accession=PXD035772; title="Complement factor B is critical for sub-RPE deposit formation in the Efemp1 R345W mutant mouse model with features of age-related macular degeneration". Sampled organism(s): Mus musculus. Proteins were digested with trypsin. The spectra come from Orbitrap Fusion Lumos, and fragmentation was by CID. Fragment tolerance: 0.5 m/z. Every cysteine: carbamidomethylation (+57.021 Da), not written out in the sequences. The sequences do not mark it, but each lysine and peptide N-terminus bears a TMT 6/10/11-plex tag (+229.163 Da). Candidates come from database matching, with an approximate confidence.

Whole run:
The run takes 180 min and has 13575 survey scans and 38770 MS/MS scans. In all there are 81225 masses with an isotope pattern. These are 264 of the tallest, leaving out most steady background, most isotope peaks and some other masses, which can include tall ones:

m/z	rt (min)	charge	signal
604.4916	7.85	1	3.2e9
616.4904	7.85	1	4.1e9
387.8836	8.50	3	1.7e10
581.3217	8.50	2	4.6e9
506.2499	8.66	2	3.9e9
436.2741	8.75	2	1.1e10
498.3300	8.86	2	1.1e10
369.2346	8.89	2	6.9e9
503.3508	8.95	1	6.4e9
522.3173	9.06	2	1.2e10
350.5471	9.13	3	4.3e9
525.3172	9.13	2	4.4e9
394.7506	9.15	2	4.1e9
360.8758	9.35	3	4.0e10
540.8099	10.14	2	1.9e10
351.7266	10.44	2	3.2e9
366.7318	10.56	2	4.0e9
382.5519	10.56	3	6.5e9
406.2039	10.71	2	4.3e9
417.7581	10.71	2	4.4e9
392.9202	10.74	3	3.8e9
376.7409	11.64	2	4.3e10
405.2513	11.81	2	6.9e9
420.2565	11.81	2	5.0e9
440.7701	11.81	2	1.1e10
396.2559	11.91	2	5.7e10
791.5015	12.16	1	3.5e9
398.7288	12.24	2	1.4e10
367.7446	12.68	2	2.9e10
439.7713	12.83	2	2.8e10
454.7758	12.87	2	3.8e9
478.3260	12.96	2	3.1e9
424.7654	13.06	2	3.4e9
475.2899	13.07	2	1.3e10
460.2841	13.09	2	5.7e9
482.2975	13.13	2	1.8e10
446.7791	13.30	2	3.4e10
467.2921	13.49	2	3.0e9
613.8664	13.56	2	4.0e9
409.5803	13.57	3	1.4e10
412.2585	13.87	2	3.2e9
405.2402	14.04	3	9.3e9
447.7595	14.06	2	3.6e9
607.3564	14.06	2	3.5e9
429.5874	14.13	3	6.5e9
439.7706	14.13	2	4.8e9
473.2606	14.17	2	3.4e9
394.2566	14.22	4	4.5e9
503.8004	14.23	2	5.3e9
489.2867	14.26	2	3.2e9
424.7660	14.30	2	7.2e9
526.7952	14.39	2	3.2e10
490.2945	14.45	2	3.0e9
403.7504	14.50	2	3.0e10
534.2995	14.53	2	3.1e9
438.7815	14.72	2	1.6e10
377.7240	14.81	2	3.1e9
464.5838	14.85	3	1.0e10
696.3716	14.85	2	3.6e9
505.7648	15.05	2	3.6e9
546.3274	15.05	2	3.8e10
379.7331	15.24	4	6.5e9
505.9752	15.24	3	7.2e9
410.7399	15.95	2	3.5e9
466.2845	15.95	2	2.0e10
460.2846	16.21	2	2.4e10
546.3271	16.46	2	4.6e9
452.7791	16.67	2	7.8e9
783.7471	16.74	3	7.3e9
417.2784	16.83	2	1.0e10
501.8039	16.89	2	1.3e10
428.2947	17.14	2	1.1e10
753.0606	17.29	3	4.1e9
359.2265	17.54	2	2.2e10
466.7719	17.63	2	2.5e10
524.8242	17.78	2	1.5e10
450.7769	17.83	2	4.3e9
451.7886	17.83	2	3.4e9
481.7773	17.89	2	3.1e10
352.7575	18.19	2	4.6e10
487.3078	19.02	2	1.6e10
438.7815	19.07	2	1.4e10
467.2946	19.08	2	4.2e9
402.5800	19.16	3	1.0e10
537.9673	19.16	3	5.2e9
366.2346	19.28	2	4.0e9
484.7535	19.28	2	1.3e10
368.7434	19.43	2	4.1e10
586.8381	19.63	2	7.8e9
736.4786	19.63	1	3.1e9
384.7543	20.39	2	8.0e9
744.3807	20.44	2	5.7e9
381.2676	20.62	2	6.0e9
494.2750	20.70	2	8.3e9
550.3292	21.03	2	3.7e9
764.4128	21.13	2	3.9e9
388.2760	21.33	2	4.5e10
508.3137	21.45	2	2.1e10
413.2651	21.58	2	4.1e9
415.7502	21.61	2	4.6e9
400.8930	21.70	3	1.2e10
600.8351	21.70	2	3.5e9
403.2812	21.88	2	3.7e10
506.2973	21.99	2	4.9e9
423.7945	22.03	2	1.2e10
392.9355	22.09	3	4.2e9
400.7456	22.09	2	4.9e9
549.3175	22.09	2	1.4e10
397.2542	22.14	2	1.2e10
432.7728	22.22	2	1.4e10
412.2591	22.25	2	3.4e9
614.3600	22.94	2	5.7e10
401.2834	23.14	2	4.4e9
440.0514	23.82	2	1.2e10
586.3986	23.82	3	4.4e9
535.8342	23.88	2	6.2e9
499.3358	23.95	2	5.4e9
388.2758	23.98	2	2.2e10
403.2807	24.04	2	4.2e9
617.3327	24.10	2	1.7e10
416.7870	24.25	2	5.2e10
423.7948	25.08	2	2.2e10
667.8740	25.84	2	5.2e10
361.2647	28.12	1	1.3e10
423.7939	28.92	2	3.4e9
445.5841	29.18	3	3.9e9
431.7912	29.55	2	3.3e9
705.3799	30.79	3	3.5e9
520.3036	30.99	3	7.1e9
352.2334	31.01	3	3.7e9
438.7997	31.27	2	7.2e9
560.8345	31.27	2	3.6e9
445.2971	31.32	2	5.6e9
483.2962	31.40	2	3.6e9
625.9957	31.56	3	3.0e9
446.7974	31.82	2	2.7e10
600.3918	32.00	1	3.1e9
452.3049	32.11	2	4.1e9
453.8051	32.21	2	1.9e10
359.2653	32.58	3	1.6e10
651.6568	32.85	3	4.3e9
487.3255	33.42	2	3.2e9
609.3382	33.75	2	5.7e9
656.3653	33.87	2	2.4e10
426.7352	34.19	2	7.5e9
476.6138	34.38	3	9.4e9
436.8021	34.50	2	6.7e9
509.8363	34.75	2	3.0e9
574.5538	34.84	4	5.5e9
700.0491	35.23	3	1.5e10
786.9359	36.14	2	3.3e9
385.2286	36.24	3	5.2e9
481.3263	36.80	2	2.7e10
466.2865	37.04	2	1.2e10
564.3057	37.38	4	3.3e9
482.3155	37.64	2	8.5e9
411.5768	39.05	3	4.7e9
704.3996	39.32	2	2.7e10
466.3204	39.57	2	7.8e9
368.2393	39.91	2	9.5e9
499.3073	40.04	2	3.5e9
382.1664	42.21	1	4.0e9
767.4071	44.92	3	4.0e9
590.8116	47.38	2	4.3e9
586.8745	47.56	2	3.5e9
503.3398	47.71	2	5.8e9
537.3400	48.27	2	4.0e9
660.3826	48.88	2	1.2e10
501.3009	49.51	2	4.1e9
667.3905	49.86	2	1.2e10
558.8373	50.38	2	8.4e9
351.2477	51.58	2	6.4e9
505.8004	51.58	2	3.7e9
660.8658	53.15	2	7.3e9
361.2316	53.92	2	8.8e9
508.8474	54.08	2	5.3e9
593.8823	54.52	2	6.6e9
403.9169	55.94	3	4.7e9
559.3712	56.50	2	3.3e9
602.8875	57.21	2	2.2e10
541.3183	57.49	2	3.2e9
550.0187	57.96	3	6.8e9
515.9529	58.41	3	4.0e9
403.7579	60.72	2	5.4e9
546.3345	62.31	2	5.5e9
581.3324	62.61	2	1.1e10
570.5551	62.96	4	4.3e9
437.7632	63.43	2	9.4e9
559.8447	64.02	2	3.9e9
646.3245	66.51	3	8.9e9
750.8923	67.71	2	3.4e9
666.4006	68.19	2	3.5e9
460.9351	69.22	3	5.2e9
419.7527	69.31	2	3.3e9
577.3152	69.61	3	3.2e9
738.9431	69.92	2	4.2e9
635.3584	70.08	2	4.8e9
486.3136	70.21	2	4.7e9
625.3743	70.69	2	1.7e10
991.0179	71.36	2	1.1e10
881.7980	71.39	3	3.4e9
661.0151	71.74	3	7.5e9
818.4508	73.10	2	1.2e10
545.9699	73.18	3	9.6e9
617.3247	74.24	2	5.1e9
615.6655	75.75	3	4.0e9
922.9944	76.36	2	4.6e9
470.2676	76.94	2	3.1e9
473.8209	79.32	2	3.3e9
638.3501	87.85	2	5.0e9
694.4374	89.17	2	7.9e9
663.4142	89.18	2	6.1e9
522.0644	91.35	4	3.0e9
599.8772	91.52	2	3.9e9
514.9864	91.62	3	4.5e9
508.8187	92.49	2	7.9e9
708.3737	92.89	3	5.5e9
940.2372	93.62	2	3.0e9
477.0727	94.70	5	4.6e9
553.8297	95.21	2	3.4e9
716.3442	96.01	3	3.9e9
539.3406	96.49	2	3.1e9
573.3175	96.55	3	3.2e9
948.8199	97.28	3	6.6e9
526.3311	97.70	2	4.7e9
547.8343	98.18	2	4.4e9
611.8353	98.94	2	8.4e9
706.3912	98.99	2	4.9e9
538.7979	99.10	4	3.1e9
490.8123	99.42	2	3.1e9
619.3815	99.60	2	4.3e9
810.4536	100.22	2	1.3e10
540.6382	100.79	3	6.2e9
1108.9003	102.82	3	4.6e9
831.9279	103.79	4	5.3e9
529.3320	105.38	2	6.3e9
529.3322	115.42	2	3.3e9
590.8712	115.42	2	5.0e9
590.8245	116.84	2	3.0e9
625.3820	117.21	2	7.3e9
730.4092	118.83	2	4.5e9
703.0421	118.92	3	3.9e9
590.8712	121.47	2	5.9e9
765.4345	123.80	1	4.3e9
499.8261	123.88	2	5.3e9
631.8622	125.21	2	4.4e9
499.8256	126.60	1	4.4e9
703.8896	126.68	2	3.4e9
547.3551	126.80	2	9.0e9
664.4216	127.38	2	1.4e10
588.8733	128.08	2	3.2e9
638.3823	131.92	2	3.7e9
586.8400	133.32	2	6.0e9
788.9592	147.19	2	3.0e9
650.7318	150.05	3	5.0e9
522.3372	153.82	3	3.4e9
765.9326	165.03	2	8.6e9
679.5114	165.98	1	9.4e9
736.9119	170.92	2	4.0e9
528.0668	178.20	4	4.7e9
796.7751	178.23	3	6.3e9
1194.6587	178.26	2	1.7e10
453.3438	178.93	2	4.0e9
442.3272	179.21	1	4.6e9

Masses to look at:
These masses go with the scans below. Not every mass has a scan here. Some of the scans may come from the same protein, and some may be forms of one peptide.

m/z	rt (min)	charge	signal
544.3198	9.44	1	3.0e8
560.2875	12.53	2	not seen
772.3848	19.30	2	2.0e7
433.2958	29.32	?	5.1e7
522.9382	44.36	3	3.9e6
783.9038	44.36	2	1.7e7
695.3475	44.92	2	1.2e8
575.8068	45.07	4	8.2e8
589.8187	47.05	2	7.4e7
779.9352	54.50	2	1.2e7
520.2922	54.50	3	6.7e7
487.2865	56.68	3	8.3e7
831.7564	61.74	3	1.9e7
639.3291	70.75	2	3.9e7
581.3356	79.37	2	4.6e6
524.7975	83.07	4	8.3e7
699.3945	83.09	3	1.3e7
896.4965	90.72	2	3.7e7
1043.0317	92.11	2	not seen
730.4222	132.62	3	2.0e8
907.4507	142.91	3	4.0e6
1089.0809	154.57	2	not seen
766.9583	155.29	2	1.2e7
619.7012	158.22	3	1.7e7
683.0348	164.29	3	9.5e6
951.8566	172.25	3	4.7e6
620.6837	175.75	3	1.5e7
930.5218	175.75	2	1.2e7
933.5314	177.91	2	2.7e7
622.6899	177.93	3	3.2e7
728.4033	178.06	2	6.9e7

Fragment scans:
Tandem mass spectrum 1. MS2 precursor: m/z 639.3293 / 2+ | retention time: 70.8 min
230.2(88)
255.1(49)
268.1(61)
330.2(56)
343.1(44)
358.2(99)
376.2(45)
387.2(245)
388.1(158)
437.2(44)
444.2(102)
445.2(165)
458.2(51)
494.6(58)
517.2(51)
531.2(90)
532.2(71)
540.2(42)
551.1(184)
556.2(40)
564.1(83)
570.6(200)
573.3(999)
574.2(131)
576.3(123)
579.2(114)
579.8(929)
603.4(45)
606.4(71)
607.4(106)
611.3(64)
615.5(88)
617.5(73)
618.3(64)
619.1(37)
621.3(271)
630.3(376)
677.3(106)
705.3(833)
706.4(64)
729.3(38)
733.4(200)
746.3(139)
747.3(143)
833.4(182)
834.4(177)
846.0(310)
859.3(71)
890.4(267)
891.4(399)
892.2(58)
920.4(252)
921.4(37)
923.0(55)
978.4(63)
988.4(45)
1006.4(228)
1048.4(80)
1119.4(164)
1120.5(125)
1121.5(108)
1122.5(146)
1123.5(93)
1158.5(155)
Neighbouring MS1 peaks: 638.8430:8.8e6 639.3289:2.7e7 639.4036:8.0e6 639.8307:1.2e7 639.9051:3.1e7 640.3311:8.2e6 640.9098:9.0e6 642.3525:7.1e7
Hits: {"QSMEPGFPR": "high, 99%"}
Protein: Stromelysin-1 (Mmp3, P28862)
Annotated peaks:
255.1,y2-NH3
330.2,a1
358.2,b1
445.2,b2
458.2,y4-H2O
556.2,y5-NH3
573.3,y5
574.2,y5 13C
576.3,b3
630.3,parent-H2O++
677.3,a4
705.3,b4
706.4,b4 13C
833.4,y7
859.3,b6
920.4,y8
921.4,y8 13C
978.4,a7
988.4,b7-H2O
1006.4,b7

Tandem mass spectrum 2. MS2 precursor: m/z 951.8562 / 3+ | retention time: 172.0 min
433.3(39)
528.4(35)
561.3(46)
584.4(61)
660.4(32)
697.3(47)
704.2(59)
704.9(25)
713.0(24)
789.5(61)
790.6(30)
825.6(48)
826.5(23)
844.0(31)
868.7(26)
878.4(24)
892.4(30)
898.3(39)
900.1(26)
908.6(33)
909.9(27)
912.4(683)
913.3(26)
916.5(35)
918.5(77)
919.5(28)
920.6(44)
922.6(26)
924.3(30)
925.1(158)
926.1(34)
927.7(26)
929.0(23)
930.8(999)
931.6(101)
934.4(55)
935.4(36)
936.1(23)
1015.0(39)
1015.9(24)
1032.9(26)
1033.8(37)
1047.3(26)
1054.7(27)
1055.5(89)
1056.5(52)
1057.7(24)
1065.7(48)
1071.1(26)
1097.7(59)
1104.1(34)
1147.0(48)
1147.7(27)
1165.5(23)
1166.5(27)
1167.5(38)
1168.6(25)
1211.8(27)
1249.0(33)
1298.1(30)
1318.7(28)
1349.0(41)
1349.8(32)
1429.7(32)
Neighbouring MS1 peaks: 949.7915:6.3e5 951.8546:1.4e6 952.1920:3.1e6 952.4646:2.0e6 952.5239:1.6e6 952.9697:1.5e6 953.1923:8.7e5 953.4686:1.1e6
Hits: {"QLLLQTQLM[Oxidation]DQLQHEEVQGK": "high, 99%"}
Protein: Golgin subfamily A member 2 (Golga2, Q921M4)
Annotated peaks:
433.3,y2
561.3,y3
584.4,b3
660.4,y4
713.0,y10++
789.5,y5
790.6,y5 13C
825.6,b5
826.5,b5 13C
844.0,y12++
908.6,b6-H2O
918.5,y6
919.5,y6 13C
1015.0,y15++
1054.7,b7
1055.5,y7
1056.5,y7 13C
1097.7,b16++
1147.0,b17++
1429.7,b10

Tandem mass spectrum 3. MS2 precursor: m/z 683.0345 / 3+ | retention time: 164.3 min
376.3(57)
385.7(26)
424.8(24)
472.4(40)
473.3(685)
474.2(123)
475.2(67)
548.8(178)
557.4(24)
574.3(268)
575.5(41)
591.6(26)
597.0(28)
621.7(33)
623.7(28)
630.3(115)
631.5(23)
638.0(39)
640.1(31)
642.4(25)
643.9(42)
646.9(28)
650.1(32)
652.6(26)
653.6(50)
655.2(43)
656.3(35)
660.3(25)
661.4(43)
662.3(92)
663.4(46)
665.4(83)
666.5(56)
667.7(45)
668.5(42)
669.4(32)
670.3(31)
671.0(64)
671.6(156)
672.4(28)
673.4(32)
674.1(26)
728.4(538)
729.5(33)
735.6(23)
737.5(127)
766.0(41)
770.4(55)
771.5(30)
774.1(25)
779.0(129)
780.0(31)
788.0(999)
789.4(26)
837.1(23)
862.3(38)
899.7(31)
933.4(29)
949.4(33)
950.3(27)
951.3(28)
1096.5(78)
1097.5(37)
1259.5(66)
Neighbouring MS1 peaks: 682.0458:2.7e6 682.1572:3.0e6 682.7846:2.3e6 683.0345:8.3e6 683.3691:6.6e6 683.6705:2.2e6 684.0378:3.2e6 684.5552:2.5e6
Hits: {"TENFNNFYTLTPK": "high, 99%"}
Protein: Serine/threonine-protein kinase 17B (Stk17b, Q8BG48)
Annotated peaks:
376.3,y1
473.3,y2
474.2,y2 13C
548.8,b7++
574.3,y3
575.5,y3 13C
630.3,b8++
671.6,b9-H2O++
728.4,b10-H2O++ or y10-H2O++
737.5,y10++ or b10++
770.4,y5-H2O
779.0,b11-H2O++
788.0,b11++
949.4,b6
1096.5,b7
1097.5,b7 13C
1259.5,b8

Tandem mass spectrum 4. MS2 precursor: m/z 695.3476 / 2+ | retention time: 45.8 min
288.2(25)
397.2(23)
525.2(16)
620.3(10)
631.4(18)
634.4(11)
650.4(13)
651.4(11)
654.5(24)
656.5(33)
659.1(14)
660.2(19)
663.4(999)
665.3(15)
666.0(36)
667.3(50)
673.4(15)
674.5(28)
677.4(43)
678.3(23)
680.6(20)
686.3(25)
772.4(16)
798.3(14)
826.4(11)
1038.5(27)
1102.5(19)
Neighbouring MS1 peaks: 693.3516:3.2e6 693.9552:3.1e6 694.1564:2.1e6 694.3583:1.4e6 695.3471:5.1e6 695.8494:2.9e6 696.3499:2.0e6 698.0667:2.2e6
Hits: {"SSSTAYM[Oxidation]ELR": "fairly high, 90%"}
Protein: Igh protein (Igh, Q58E61)
Annotated peaks:
288.2,y2
663.4,b5
686.3,parent-H2O++
826.4,b6
1102.5,b8

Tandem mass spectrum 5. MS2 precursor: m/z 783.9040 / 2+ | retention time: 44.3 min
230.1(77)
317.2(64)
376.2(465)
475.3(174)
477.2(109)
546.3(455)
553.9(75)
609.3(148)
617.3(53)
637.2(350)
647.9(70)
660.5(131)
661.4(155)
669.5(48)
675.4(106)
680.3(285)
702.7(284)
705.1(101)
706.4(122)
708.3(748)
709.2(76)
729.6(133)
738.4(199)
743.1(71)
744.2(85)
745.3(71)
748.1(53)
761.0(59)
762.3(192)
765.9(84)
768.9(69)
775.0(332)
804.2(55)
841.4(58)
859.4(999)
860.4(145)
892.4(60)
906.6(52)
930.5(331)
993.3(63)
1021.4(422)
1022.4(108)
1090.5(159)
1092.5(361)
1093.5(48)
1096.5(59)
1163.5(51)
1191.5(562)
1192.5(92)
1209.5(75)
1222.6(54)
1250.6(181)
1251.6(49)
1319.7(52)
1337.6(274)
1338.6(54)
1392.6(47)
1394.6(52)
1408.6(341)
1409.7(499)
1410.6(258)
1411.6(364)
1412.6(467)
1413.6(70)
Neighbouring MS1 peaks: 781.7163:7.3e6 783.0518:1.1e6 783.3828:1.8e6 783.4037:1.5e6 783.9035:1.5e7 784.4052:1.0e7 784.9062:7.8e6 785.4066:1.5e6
Hits: {"SCCAPSEAVK": "high, 99%"}
Protein: Nischarin (Nisch, Q80TM9)
Annotated peaks:
317.2,b1
376.2,y1
475.3,y2
477.2,b2
546.3,y3
609.3,a3
637.2,b3
675.4,y4
680.3,a4
708.3,b4
709.2,b4 13C
762.3,y5
775.0,parent-H2O++
841.4,y6-H2O
859.4,y6
860.4,y6 13C
892.4,b6
930.5,y7
993.3,a7
1021.4,b7
1022.4,b7 13C
1090.5,y8
1092.5,b8
1093.5,b8 13C
1163.5,a9
1191.5,b9
1192.5,b9 13C
1250.6,y9
1251.6,y9 13C

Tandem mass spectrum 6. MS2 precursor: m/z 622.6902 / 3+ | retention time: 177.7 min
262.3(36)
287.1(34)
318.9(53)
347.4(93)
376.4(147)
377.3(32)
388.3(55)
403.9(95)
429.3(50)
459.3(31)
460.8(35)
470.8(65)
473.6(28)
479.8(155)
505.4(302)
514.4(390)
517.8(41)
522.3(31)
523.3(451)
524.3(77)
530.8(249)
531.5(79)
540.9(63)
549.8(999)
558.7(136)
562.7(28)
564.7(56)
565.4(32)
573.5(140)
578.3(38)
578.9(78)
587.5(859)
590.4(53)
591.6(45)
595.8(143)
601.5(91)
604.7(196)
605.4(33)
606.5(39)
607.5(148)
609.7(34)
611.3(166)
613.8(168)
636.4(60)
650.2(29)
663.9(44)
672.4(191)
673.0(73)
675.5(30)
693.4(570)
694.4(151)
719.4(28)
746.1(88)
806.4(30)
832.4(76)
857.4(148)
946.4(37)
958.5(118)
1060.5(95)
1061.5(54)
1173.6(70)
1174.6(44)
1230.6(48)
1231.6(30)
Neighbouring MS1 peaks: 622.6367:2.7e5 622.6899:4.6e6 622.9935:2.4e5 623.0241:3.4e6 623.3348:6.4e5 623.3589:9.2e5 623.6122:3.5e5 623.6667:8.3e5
Hits: {"GW[Dioxidation]LTINNIGIM[Oxidation]K": "fairly high, 90%"}
Protein: Dynamin-1 (Dnm1, P39053)
Annotated peaks:
262.3,y2++
287.1,b1
318.9,y3++
347.4,y4++
376.4,y1
377.3,y1 13C
403.9,y5++
460.8,y6++
505.4,b2
517.8,y7++
523.3,y2
524.3,y2 13C
530.8,b7++
587.5,b8++
590.4,a3
636.4,y3
672.4,b10++ or y10-H2O++
675.5,y4-H2O
693.4,y4
694.4,y4 13C
719.4,b4
746.1,b11++
806.4,y5
832.4,b5
946.4,b6
1060.5,b7
1061.5,b7 13C
1173.6,b8
1174.6,b8 13C
1230.6,b9
1231.6,b9 13C

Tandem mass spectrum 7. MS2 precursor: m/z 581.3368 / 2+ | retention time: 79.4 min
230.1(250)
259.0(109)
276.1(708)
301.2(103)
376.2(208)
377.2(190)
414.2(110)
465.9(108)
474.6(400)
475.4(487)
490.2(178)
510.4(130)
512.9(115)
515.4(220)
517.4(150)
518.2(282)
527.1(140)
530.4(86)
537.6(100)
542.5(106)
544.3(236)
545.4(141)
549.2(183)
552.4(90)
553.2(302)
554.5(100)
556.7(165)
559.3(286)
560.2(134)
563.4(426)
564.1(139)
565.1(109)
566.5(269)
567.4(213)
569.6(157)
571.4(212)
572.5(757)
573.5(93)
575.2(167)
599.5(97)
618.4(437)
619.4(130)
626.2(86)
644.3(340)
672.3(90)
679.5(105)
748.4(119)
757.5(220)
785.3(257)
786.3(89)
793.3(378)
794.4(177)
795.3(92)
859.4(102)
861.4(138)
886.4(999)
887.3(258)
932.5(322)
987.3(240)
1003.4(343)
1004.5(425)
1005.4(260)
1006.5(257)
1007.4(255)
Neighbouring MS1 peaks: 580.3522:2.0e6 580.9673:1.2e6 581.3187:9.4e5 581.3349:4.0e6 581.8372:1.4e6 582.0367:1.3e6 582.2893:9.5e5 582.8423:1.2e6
Hits: {"ALTELETR": "high, 99%"}
Protein: Centrosomal protein of 120 kDa (Cep120, Q7TSG1)
Annotated peaks:
276.1,y2
301.2,b1
414.2,b2
515.4,b3
518.2,y4
572.5,parent-H2O++
644.3,b4
748.4,y6
757.5,b5
861.4,y7
886.4,b6
887.3,b6 13C

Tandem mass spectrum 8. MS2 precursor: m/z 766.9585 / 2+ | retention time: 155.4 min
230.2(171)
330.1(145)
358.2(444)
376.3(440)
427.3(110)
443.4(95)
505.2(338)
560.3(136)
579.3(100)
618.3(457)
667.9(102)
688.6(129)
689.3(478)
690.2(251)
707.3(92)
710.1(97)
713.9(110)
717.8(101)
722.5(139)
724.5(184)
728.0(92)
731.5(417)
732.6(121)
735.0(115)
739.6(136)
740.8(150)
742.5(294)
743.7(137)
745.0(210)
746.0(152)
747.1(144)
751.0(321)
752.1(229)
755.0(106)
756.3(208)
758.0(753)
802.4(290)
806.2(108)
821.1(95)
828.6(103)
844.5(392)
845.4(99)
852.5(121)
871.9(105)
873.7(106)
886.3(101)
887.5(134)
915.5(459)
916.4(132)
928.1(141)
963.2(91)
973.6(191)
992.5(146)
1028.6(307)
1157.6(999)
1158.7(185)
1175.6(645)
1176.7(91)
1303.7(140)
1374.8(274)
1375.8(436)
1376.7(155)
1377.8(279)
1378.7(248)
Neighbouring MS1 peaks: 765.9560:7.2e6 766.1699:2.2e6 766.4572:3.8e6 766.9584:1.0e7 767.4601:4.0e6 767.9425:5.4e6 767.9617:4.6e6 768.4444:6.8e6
Hits: {"QW[Oxidation]ELLLEK": "fairly high, 90%"}
Protein: Spectrin alpha chain, non-erythrocytic 1 (Sptan1, P16546)
Annotated peaks:
330.1,a1
358.2,b1
376.3,y1
505.2,y2
560.3,b2
618.3,y3
689.3,b3
690.2,b3 13C
731.5,y4
732.6,y4 13C
758.0,parent-H2O++
802.4,b4
844.5,y5
845.4,y5 13C
887.5,a5
915.5,b5
916.4,b5 13C
973.6,y6
1028.6,b6
1157.6,b7
1175.6,y7
1176.7,y7 13C

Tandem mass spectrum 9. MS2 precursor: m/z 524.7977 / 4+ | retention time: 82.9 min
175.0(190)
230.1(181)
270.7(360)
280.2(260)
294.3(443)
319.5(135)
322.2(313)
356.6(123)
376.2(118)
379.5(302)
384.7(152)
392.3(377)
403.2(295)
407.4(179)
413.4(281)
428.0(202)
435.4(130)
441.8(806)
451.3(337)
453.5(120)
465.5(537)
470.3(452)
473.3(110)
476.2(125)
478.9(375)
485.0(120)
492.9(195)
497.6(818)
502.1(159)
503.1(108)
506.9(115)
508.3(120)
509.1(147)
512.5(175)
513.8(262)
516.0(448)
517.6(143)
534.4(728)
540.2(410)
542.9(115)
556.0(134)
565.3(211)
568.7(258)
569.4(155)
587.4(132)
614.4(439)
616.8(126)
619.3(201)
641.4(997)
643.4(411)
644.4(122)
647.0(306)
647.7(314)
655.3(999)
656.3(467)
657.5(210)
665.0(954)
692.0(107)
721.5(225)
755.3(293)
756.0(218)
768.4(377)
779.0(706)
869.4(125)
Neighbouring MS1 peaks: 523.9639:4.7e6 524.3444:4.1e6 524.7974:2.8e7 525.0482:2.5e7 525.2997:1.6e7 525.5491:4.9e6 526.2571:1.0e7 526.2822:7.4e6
Hits: {"KPVVGQCTIDHLDR": "high, 99%"}
Protein: Myoferlin (Myof, Q69ZN7)
Annotated peaks:
175.0,y1
294.3,b1++
384.7,y6++
392.3,b3++
403.2,y3
435.4,y7++
441.8,b4++
470.3,b5++
534.4,b6++
540.2,y4
587.4,b1
614.4,b7++
641.4,b13+++
655.3,y5
656.3,y5 13C
665.0,b8++
721.5,b9++
755.3,y13++
768.4,y6
779.0,b10++
869.4,y7

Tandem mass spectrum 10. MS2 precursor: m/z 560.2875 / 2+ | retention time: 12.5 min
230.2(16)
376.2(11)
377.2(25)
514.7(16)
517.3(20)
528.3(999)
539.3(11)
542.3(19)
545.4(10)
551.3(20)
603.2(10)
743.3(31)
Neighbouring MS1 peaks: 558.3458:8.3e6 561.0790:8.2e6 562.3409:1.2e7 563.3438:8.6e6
Hits: {"M[Oxidation]PEASSPR": "fairly high, 90%"}
Protein: Monoglyceride lipase (Mgll, O35678)
Annotated peaks:
377.2,b1
517.3,y5

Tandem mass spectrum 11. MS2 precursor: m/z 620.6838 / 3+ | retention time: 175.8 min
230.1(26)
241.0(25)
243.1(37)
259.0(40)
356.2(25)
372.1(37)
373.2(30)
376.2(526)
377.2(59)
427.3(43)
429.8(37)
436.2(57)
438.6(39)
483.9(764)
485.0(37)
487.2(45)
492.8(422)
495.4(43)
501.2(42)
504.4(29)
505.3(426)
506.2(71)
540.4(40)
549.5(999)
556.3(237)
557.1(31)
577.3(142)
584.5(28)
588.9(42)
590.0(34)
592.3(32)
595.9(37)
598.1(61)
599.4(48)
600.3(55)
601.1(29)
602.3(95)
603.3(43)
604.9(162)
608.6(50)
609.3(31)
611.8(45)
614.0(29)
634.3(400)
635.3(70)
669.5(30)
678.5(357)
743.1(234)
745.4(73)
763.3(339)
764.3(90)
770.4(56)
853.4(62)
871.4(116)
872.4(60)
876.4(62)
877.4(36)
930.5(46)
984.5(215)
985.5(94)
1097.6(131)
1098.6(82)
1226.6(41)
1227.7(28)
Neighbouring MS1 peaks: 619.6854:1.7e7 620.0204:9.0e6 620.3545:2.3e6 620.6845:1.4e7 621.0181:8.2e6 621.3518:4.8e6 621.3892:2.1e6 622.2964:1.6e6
Hits: {"GLSDPATLLEEEK": "high, 99%"}
Protein: Cardiomyopathy-associated protein 5 (Cmya5, Q70KF4)
Annotated peaks:
376.2,y1
377.2,y1 13C
436.2,b7++
483.9,b8-H2O++
492.8,b8++
495.4,y6++
505.3,y2
506.2,y2 13C
549.5,b9++
602.3,b4
603.3,b4 13C
604.9,b10-H2O++
634.3,y3
635.3,y3 13C
678.5,b11++
743.1,b12++
745.4,y4-H2O
763.3,y4
764.3,y4 13C
770.4,b6
853.4,b7-H2O
871.4,b7
872.4,b7 13C
876.4,y5
877.4,y5 13C
984.5,b8
985.5,b8 13C
1097.6,b9
1098.6,b9 13C
1226.6,b10
1227.7,b10 13C

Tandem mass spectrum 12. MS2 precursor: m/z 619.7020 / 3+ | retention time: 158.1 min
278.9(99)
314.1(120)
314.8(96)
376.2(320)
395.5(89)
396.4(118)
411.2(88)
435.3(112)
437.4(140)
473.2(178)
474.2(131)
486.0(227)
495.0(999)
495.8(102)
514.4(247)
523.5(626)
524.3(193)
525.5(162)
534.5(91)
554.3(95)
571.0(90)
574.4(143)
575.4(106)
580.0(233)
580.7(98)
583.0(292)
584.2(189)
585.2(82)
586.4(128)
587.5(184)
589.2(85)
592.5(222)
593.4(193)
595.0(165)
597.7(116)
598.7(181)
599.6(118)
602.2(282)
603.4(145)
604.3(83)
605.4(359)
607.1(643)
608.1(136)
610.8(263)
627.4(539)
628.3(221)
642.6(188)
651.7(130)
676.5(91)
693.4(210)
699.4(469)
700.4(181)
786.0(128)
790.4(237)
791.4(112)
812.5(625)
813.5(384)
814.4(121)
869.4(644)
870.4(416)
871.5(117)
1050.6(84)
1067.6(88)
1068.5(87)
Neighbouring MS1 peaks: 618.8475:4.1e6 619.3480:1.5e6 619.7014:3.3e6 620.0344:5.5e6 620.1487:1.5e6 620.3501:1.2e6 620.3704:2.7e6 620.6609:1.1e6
Hits: none found

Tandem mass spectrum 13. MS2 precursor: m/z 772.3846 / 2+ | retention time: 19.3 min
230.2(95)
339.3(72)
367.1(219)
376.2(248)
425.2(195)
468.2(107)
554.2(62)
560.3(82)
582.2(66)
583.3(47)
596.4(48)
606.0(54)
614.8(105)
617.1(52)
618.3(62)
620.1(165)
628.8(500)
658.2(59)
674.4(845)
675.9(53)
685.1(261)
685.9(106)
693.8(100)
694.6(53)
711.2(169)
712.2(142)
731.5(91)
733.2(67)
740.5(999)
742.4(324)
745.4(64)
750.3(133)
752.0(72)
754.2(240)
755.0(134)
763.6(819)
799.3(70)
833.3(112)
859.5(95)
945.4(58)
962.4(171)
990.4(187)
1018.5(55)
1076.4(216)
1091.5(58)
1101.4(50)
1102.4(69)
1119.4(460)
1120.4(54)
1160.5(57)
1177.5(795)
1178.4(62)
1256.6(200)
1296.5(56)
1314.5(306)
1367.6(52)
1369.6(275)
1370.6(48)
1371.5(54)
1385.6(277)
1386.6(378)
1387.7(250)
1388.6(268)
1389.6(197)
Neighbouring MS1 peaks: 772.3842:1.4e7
Hits: {"HTNYNMEHIR": "high, 99%"}
Protein: Alpha-actinin-1 (Actn1, Q7TPR4)
Annotated peaks:
339.3,a1
367.1,b1
425.2,y3
468.2,b2
560.3,b7++
582.2,b3
628.8,b8++
745.4,b4
763.6,parent-H2O++
799.3,y6
945.4,y7-NH3
962.4,y7
990.4,b6
1076.4,y8
1091.5,a7
1101.4,b7-H2O
1102.4,b7-NH3
1119.4,b7
1120.4,b7 13C
1160.5,y9-NH3
1177.5,y9
1178.4,y9 13C
1256.6,b8
1369.6,b9
1370.6,b9 13C

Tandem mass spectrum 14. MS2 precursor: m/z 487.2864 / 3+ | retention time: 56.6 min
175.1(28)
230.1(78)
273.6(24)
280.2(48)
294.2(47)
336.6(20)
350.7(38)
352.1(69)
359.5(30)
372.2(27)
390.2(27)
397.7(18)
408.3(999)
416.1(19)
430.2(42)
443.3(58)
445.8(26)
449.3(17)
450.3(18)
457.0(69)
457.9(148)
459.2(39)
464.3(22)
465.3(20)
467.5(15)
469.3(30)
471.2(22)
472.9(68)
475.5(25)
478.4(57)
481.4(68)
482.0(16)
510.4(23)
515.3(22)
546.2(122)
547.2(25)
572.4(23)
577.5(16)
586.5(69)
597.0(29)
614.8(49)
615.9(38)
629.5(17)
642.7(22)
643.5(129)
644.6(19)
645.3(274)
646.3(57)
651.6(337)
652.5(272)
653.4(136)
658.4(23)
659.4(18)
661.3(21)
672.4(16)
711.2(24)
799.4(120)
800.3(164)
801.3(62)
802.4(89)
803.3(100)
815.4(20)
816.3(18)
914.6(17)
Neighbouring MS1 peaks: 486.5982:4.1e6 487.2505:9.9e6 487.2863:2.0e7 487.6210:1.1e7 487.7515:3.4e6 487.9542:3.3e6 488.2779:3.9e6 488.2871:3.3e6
Hits: {"KLDVPCGGR": "high, 99%"}
Protein: Collagen alpha-2(IV) chain (Col4a2, P08122)
Annotated peaks:
175.1,y1
273.6,y5++
408.3,b3++
449.3,y4
457.9,b4++
546.2,y5
547.2,y5 13C
586.5,b6++
643.5,b8++
645.3,y6
646.3,y6 13C
815.4,b3
914.6,b4

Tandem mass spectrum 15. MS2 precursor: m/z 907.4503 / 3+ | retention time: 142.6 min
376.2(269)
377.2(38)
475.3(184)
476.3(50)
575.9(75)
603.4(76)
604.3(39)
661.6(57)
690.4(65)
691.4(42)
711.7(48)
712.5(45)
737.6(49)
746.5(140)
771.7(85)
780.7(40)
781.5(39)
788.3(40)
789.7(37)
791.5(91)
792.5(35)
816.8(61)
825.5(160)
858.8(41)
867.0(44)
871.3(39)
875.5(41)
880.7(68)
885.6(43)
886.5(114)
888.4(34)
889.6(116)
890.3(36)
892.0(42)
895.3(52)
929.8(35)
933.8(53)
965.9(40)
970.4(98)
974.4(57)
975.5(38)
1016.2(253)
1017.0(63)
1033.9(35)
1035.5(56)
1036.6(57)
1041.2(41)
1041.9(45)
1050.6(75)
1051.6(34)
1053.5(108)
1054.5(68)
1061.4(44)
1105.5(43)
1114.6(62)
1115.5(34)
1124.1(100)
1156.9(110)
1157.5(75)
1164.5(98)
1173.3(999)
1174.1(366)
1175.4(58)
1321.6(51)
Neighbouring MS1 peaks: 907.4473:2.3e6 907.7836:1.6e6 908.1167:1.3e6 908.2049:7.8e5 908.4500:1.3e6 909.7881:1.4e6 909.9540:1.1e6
Hits: {"DLN[Deamidated]SQADSLM[Oxidation]TSSAFDTSQVK": "medium, 70%", "DLNSQ[Deamidated]ADSLM[Oxidation]TSSAFDTSQVK": "very low, 20%"}
Protein: Spectrin alpha chain, non-erythrocytic 1 (Sptan1, P16546)
Annotated peaks for the first candidate:
376.2,y1
377.2,y1 13C
475.3,y2
476.3,y2 13C
603.4,y3
604.3,y3 13C
690.4,y4
746.5,b12-H2O++
788.3,b5
791.5,y5
792.5,y5 13C
825.5,b14-H2O++
974.4,b7
975.5,b7 13C
1016.2,b17++
1035.5,y7-H2O
1036.6,y7-NH3
1053.5,y7
1054.5,y7 13C
1061.4,b8
1157.5,b9-NH3
1164.5,b20-H2O++ or b20-NH3++
1173.3,b20++
1321.6,b10

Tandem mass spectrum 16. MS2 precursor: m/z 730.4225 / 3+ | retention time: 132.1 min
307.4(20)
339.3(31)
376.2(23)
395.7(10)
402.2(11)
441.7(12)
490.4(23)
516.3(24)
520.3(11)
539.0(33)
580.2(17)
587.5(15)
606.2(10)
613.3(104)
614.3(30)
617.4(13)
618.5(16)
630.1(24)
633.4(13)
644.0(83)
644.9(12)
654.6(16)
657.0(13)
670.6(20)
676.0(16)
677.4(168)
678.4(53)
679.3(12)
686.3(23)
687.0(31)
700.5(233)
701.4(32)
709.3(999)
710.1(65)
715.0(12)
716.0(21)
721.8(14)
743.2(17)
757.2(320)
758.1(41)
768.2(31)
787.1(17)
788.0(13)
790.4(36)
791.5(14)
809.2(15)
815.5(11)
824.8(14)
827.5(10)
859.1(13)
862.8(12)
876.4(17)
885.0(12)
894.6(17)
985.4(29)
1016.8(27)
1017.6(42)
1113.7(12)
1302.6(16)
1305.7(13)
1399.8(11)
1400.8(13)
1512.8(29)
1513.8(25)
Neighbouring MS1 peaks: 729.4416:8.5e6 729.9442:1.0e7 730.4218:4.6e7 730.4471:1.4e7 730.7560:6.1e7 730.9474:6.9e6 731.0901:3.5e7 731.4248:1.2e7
Hits: unknown

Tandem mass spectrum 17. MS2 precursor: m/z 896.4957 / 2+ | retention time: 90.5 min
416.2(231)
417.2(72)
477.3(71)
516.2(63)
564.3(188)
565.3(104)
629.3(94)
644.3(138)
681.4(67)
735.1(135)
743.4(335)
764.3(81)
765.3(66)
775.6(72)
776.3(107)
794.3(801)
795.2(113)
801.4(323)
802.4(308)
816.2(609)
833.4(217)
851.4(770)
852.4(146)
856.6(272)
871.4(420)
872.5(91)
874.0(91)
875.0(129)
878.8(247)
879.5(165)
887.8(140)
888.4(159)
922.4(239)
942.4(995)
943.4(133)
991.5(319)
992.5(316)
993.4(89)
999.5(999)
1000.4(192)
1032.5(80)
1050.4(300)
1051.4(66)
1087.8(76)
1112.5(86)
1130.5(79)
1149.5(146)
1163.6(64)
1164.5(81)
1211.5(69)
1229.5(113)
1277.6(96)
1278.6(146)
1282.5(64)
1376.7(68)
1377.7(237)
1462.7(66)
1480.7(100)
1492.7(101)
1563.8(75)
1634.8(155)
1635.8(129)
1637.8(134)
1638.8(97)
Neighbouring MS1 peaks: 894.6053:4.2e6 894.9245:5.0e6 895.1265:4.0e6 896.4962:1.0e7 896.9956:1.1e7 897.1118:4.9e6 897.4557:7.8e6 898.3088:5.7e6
Hits: {"ADVNGDLNTVSTK": "fairly high, 90%"}
Protein: Collagen alpha-1(XVII) chain (Col17a1, Q07563)
Annotated peaks:
416.2,b2
417.2,b2 13C
477.3,y2
564.3,y3
629.3,b4
764.3,y5
801.4,b6
888.4,parent-NH3++
991.5,y7
1112.5,b9-NH3
1163.6,y9
1211.5,b10-NH3
1277.6,y10
1376.7,y11

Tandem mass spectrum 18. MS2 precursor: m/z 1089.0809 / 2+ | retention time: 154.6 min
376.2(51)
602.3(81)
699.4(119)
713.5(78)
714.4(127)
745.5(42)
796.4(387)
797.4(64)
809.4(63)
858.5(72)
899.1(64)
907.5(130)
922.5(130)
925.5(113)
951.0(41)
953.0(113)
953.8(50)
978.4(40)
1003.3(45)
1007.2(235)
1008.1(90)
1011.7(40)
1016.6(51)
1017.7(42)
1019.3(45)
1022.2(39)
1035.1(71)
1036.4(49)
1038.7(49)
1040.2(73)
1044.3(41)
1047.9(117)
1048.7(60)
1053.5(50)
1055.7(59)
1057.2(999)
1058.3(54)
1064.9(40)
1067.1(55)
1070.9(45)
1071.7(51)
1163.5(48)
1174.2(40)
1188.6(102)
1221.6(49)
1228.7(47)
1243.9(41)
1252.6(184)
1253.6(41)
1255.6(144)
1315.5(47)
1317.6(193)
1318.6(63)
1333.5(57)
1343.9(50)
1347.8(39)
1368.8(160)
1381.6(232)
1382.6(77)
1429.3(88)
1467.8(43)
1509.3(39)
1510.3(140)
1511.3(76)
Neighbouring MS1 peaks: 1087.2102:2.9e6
Hits: {"VSM[Oxidation]FVLGTGDEPPPEK": "high, 99%"}
Protein: Myoferlin (Myof, Q69ZN7)
Annotated peaks:
376.2,y1
602.3,y3
699.4,y4
796.4,y5
797.4,y5 13C
809.4,b5
907.5,y6-H2O
922.5,b6
925.5,y6
1252.6,b10
1253.6,b10 13C
1255.6,y10
1368.8,y11
1381.6,b11
1382.6,b11 13C
1467.8,y12

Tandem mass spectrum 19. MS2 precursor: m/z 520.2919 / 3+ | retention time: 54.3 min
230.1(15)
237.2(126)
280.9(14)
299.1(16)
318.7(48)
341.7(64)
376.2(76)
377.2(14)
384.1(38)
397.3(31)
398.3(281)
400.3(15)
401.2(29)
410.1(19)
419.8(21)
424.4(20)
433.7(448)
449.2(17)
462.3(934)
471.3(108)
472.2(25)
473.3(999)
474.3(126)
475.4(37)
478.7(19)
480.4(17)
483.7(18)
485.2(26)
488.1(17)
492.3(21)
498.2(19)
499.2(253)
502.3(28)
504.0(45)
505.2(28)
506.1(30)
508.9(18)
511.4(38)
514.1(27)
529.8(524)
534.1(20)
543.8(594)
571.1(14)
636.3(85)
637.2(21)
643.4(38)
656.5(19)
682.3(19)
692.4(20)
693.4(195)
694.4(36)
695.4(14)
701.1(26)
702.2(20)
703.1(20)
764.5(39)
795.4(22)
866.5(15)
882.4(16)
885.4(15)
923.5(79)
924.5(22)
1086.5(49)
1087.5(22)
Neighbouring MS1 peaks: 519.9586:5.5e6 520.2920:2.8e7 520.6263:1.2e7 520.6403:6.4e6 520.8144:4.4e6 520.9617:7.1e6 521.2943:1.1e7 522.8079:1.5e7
Hits: {"GHEELAGYPK": "high, 99%"}
Protein: Stromelysin-1 (Mmp3, P28862)
Annotated peaks:
237.2,y2++
318.7,y3++
341.7,b4++
376.2,y1
377.2,y1 13C
398.3,b5++
433.7,b6++
462.3,b7++
473.3,y2
474.3,y2 13C
543.8,b8++
636.3,y3
637.2,y3 13C
693.4,y4
694.4,y4 13C
764.5,y5
795.4,b5
866.5,b6
923.5,b7
924.5,b7 13C
1086.5,b8
1087.5,b8 13C

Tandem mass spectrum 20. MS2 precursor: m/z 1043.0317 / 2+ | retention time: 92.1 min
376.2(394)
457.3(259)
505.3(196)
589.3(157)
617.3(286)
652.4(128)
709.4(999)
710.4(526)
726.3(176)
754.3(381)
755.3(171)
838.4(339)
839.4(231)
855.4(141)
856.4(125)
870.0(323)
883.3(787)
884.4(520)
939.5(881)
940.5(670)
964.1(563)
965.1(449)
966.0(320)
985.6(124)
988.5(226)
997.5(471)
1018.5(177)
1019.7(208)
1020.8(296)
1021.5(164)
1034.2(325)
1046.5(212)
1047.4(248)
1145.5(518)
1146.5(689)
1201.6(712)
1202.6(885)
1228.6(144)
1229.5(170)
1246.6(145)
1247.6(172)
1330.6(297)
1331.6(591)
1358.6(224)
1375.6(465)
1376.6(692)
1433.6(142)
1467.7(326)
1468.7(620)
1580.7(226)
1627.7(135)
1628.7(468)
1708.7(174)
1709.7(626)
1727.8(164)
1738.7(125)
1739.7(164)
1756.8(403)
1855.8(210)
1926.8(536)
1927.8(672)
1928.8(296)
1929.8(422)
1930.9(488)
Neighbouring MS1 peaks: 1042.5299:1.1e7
Hits: {"VQCHEYVTEGFEK with an M+1 precursor": "high, 99%"}
Protein: Prostaglandin reductase 1 (Ptgr1, Q91YR9)
Annotated peaks:
376.2,y1
457.3,b2
505.3,y2
589.3,a3
617.3,b3
652.4,y3
709.4,y4
710.4,y4 13C
726.3,a4
754.3,b4
755.3,b4 13C
838.4,y5
839.4,y5 13C
855.4,a5
883.3,b5
884.4,b5 13C
939.5,y6
940.5,y6 13C
1018.5,a6
1046.5,b6
1145.5,b7
1201.6,y8
1228.6,b8-H2O
1229.5,b8-NH3
1246.6,b8
1330.6,y9
1358.6,b9-NH3
1375.6,b9
1467.7,y10
1627.7,y11
1708.7,b12
1738.7,y12-NH3
1739.7,y12-NH3 13C

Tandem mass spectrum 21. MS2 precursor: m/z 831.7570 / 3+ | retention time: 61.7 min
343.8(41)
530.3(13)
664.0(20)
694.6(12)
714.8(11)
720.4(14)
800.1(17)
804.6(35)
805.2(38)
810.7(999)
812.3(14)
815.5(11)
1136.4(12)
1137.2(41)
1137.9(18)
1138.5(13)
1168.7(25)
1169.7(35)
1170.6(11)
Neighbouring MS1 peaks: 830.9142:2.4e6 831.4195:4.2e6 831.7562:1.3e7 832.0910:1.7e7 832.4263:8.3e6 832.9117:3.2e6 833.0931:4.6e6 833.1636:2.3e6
Hits: {"GEQGFM[Oxidation]GNTGPSGAVGDRGPK": "fairly high, 90%"}
Protein: Collagen alpha-2(IV) chain (Col4a2, P08122)
Annotated peaks:
343.8,y4++
664.0,y12++

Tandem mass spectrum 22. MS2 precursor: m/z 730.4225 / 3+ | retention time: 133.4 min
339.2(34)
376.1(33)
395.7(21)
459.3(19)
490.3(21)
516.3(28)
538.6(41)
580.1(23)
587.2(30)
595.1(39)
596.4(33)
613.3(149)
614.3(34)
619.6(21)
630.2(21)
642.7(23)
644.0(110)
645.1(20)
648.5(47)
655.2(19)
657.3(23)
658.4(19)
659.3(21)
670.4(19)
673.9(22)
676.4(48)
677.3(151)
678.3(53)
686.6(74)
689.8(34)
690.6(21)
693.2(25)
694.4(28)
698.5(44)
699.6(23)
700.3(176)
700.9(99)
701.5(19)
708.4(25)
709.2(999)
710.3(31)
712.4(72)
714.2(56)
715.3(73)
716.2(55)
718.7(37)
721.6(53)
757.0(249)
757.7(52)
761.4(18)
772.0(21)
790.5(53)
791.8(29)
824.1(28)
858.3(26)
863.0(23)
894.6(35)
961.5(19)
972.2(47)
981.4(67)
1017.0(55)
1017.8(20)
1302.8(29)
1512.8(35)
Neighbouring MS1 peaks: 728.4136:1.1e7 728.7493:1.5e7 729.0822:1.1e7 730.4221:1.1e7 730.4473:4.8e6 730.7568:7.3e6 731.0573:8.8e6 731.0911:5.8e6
Hits: {"GDRGPP[Oxidation]GPPPLILP[Oxidation]GMK": "low, 40%", "GDRGPP[Oxidation]GPPPLILPGM[Oxidation]K": "very low, 20%"}
Protein: Collagen alpha-2(IV) chain (Col4a2, P08122), if the peptide is right
Annotated peaks for the first candidate:
376.1,y1
644.0,b11++
659.3,y4-H2O
677.3,y4
678.3,y4 13C
694.4,b5-H2O
700.3,b12++
712.4,b5
757.0,b13++
790.5,y5
894.6,y15++
1512.8,b13

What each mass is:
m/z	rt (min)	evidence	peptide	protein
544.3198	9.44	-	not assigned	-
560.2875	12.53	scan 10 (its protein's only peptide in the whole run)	M[Oxidation]PEASSPR	Mgll (rests on one peptide)
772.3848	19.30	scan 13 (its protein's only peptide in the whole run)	HTNYNMEHIR	Actn1 (rests on one peptide)
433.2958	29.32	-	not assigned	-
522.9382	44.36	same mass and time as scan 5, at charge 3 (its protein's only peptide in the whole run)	SCCAPSEAVK	Nisch (rests on one peptide)
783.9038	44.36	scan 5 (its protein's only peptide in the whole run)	SCCAPSEAVK	Nisch (rests on one peptide)
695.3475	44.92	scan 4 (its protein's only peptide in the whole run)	SSSTAYM[Oxidation]ELR	Igh (rests on one peptide)
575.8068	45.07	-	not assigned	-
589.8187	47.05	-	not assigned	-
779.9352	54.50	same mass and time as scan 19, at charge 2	GHEELAGYPK	Mmp3
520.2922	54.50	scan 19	GHEELAGYPK	Mmp3
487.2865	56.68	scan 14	KLDVPCGGR	Col4a2
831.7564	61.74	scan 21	GEQGFM[Oxidation]GNTGPSGAVGDRGPK	Col4a2
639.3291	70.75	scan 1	QSMEPGFPR	Mmp3
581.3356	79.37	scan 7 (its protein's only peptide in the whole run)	ALTELETR	Cep120 (rests on one peptide)
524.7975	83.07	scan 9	KPVVGQCTIDHLDR	Myof
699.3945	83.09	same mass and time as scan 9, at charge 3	KPVVGQCTIDHLDR	Myof
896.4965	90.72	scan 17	ADVNGDLNTVSTK	Col17a1
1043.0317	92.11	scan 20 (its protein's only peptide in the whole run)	VQCHEYVTEGFEK with an M+1 precursor	Ptgr1 (rests on one peptide)
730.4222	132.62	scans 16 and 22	GDRGPP[Oxidation]GPPPLILP[Oxidation]GMK (only a guess)	Col4a2, if the peptide is right
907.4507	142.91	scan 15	DLN[Deamidated]SQADSLM[Oxidation]TSSAFDTSQVK (site uncertain)	Sptan1
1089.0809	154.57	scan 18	VSM[Oxidation]FVLGTGDEPPPEK	Myof
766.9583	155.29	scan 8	QW[Oxidation]ELLLEK	Sptan1
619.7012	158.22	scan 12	not assigned	-
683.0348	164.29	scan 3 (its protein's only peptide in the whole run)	TENFNNFYTLTPK	Stk17b (rests on one peptide)
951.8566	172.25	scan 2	QLLLQTQLM[Oxidation]DQLQHEEVQGK	Golga2
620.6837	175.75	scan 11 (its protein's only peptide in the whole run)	GLSDPATLLEEEK	Cmya5 (rests on one peptide)
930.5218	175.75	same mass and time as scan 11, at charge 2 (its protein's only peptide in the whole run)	GLSDPATLLEEEK	Cmya5 (rests on one peptide)
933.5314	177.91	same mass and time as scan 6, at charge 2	GW[Dioxidation]LTINNIGIM[Oxidation]K	Dnm1
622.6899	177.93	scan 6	GW[Dioxidation]LTINNIGIM[Oxidation]K	Dnm1
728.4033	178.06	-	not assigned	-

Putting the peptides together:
- Scans 1 and 19: 2 peptides of Stromelysin-1 (Mmp3, P28862). These scans cover residues 365-374 and 416-424 of its 477 residues.
- Scans 8 and 15: 2 peptides of Spectrin alpha chain, non-erythrocytic 1 (Sptan1, P16546). These scans cover residues 130-137 and 1716-1736 of its 2472 residues.
- Scans 9 and 18: 2 peptides of Myoferlin (Myof, Q69ZN7). These scans cover residues 318-333 and 1373-1386 of its 2048 residues.
- Scans 14 and 21: 2 peptides of Collagen alpha-2(IV) chain (Col4a2, P08122). These scans cover residues 37-45 and 1345-1365 of its 1707 residues. Scan 22 may belong here too.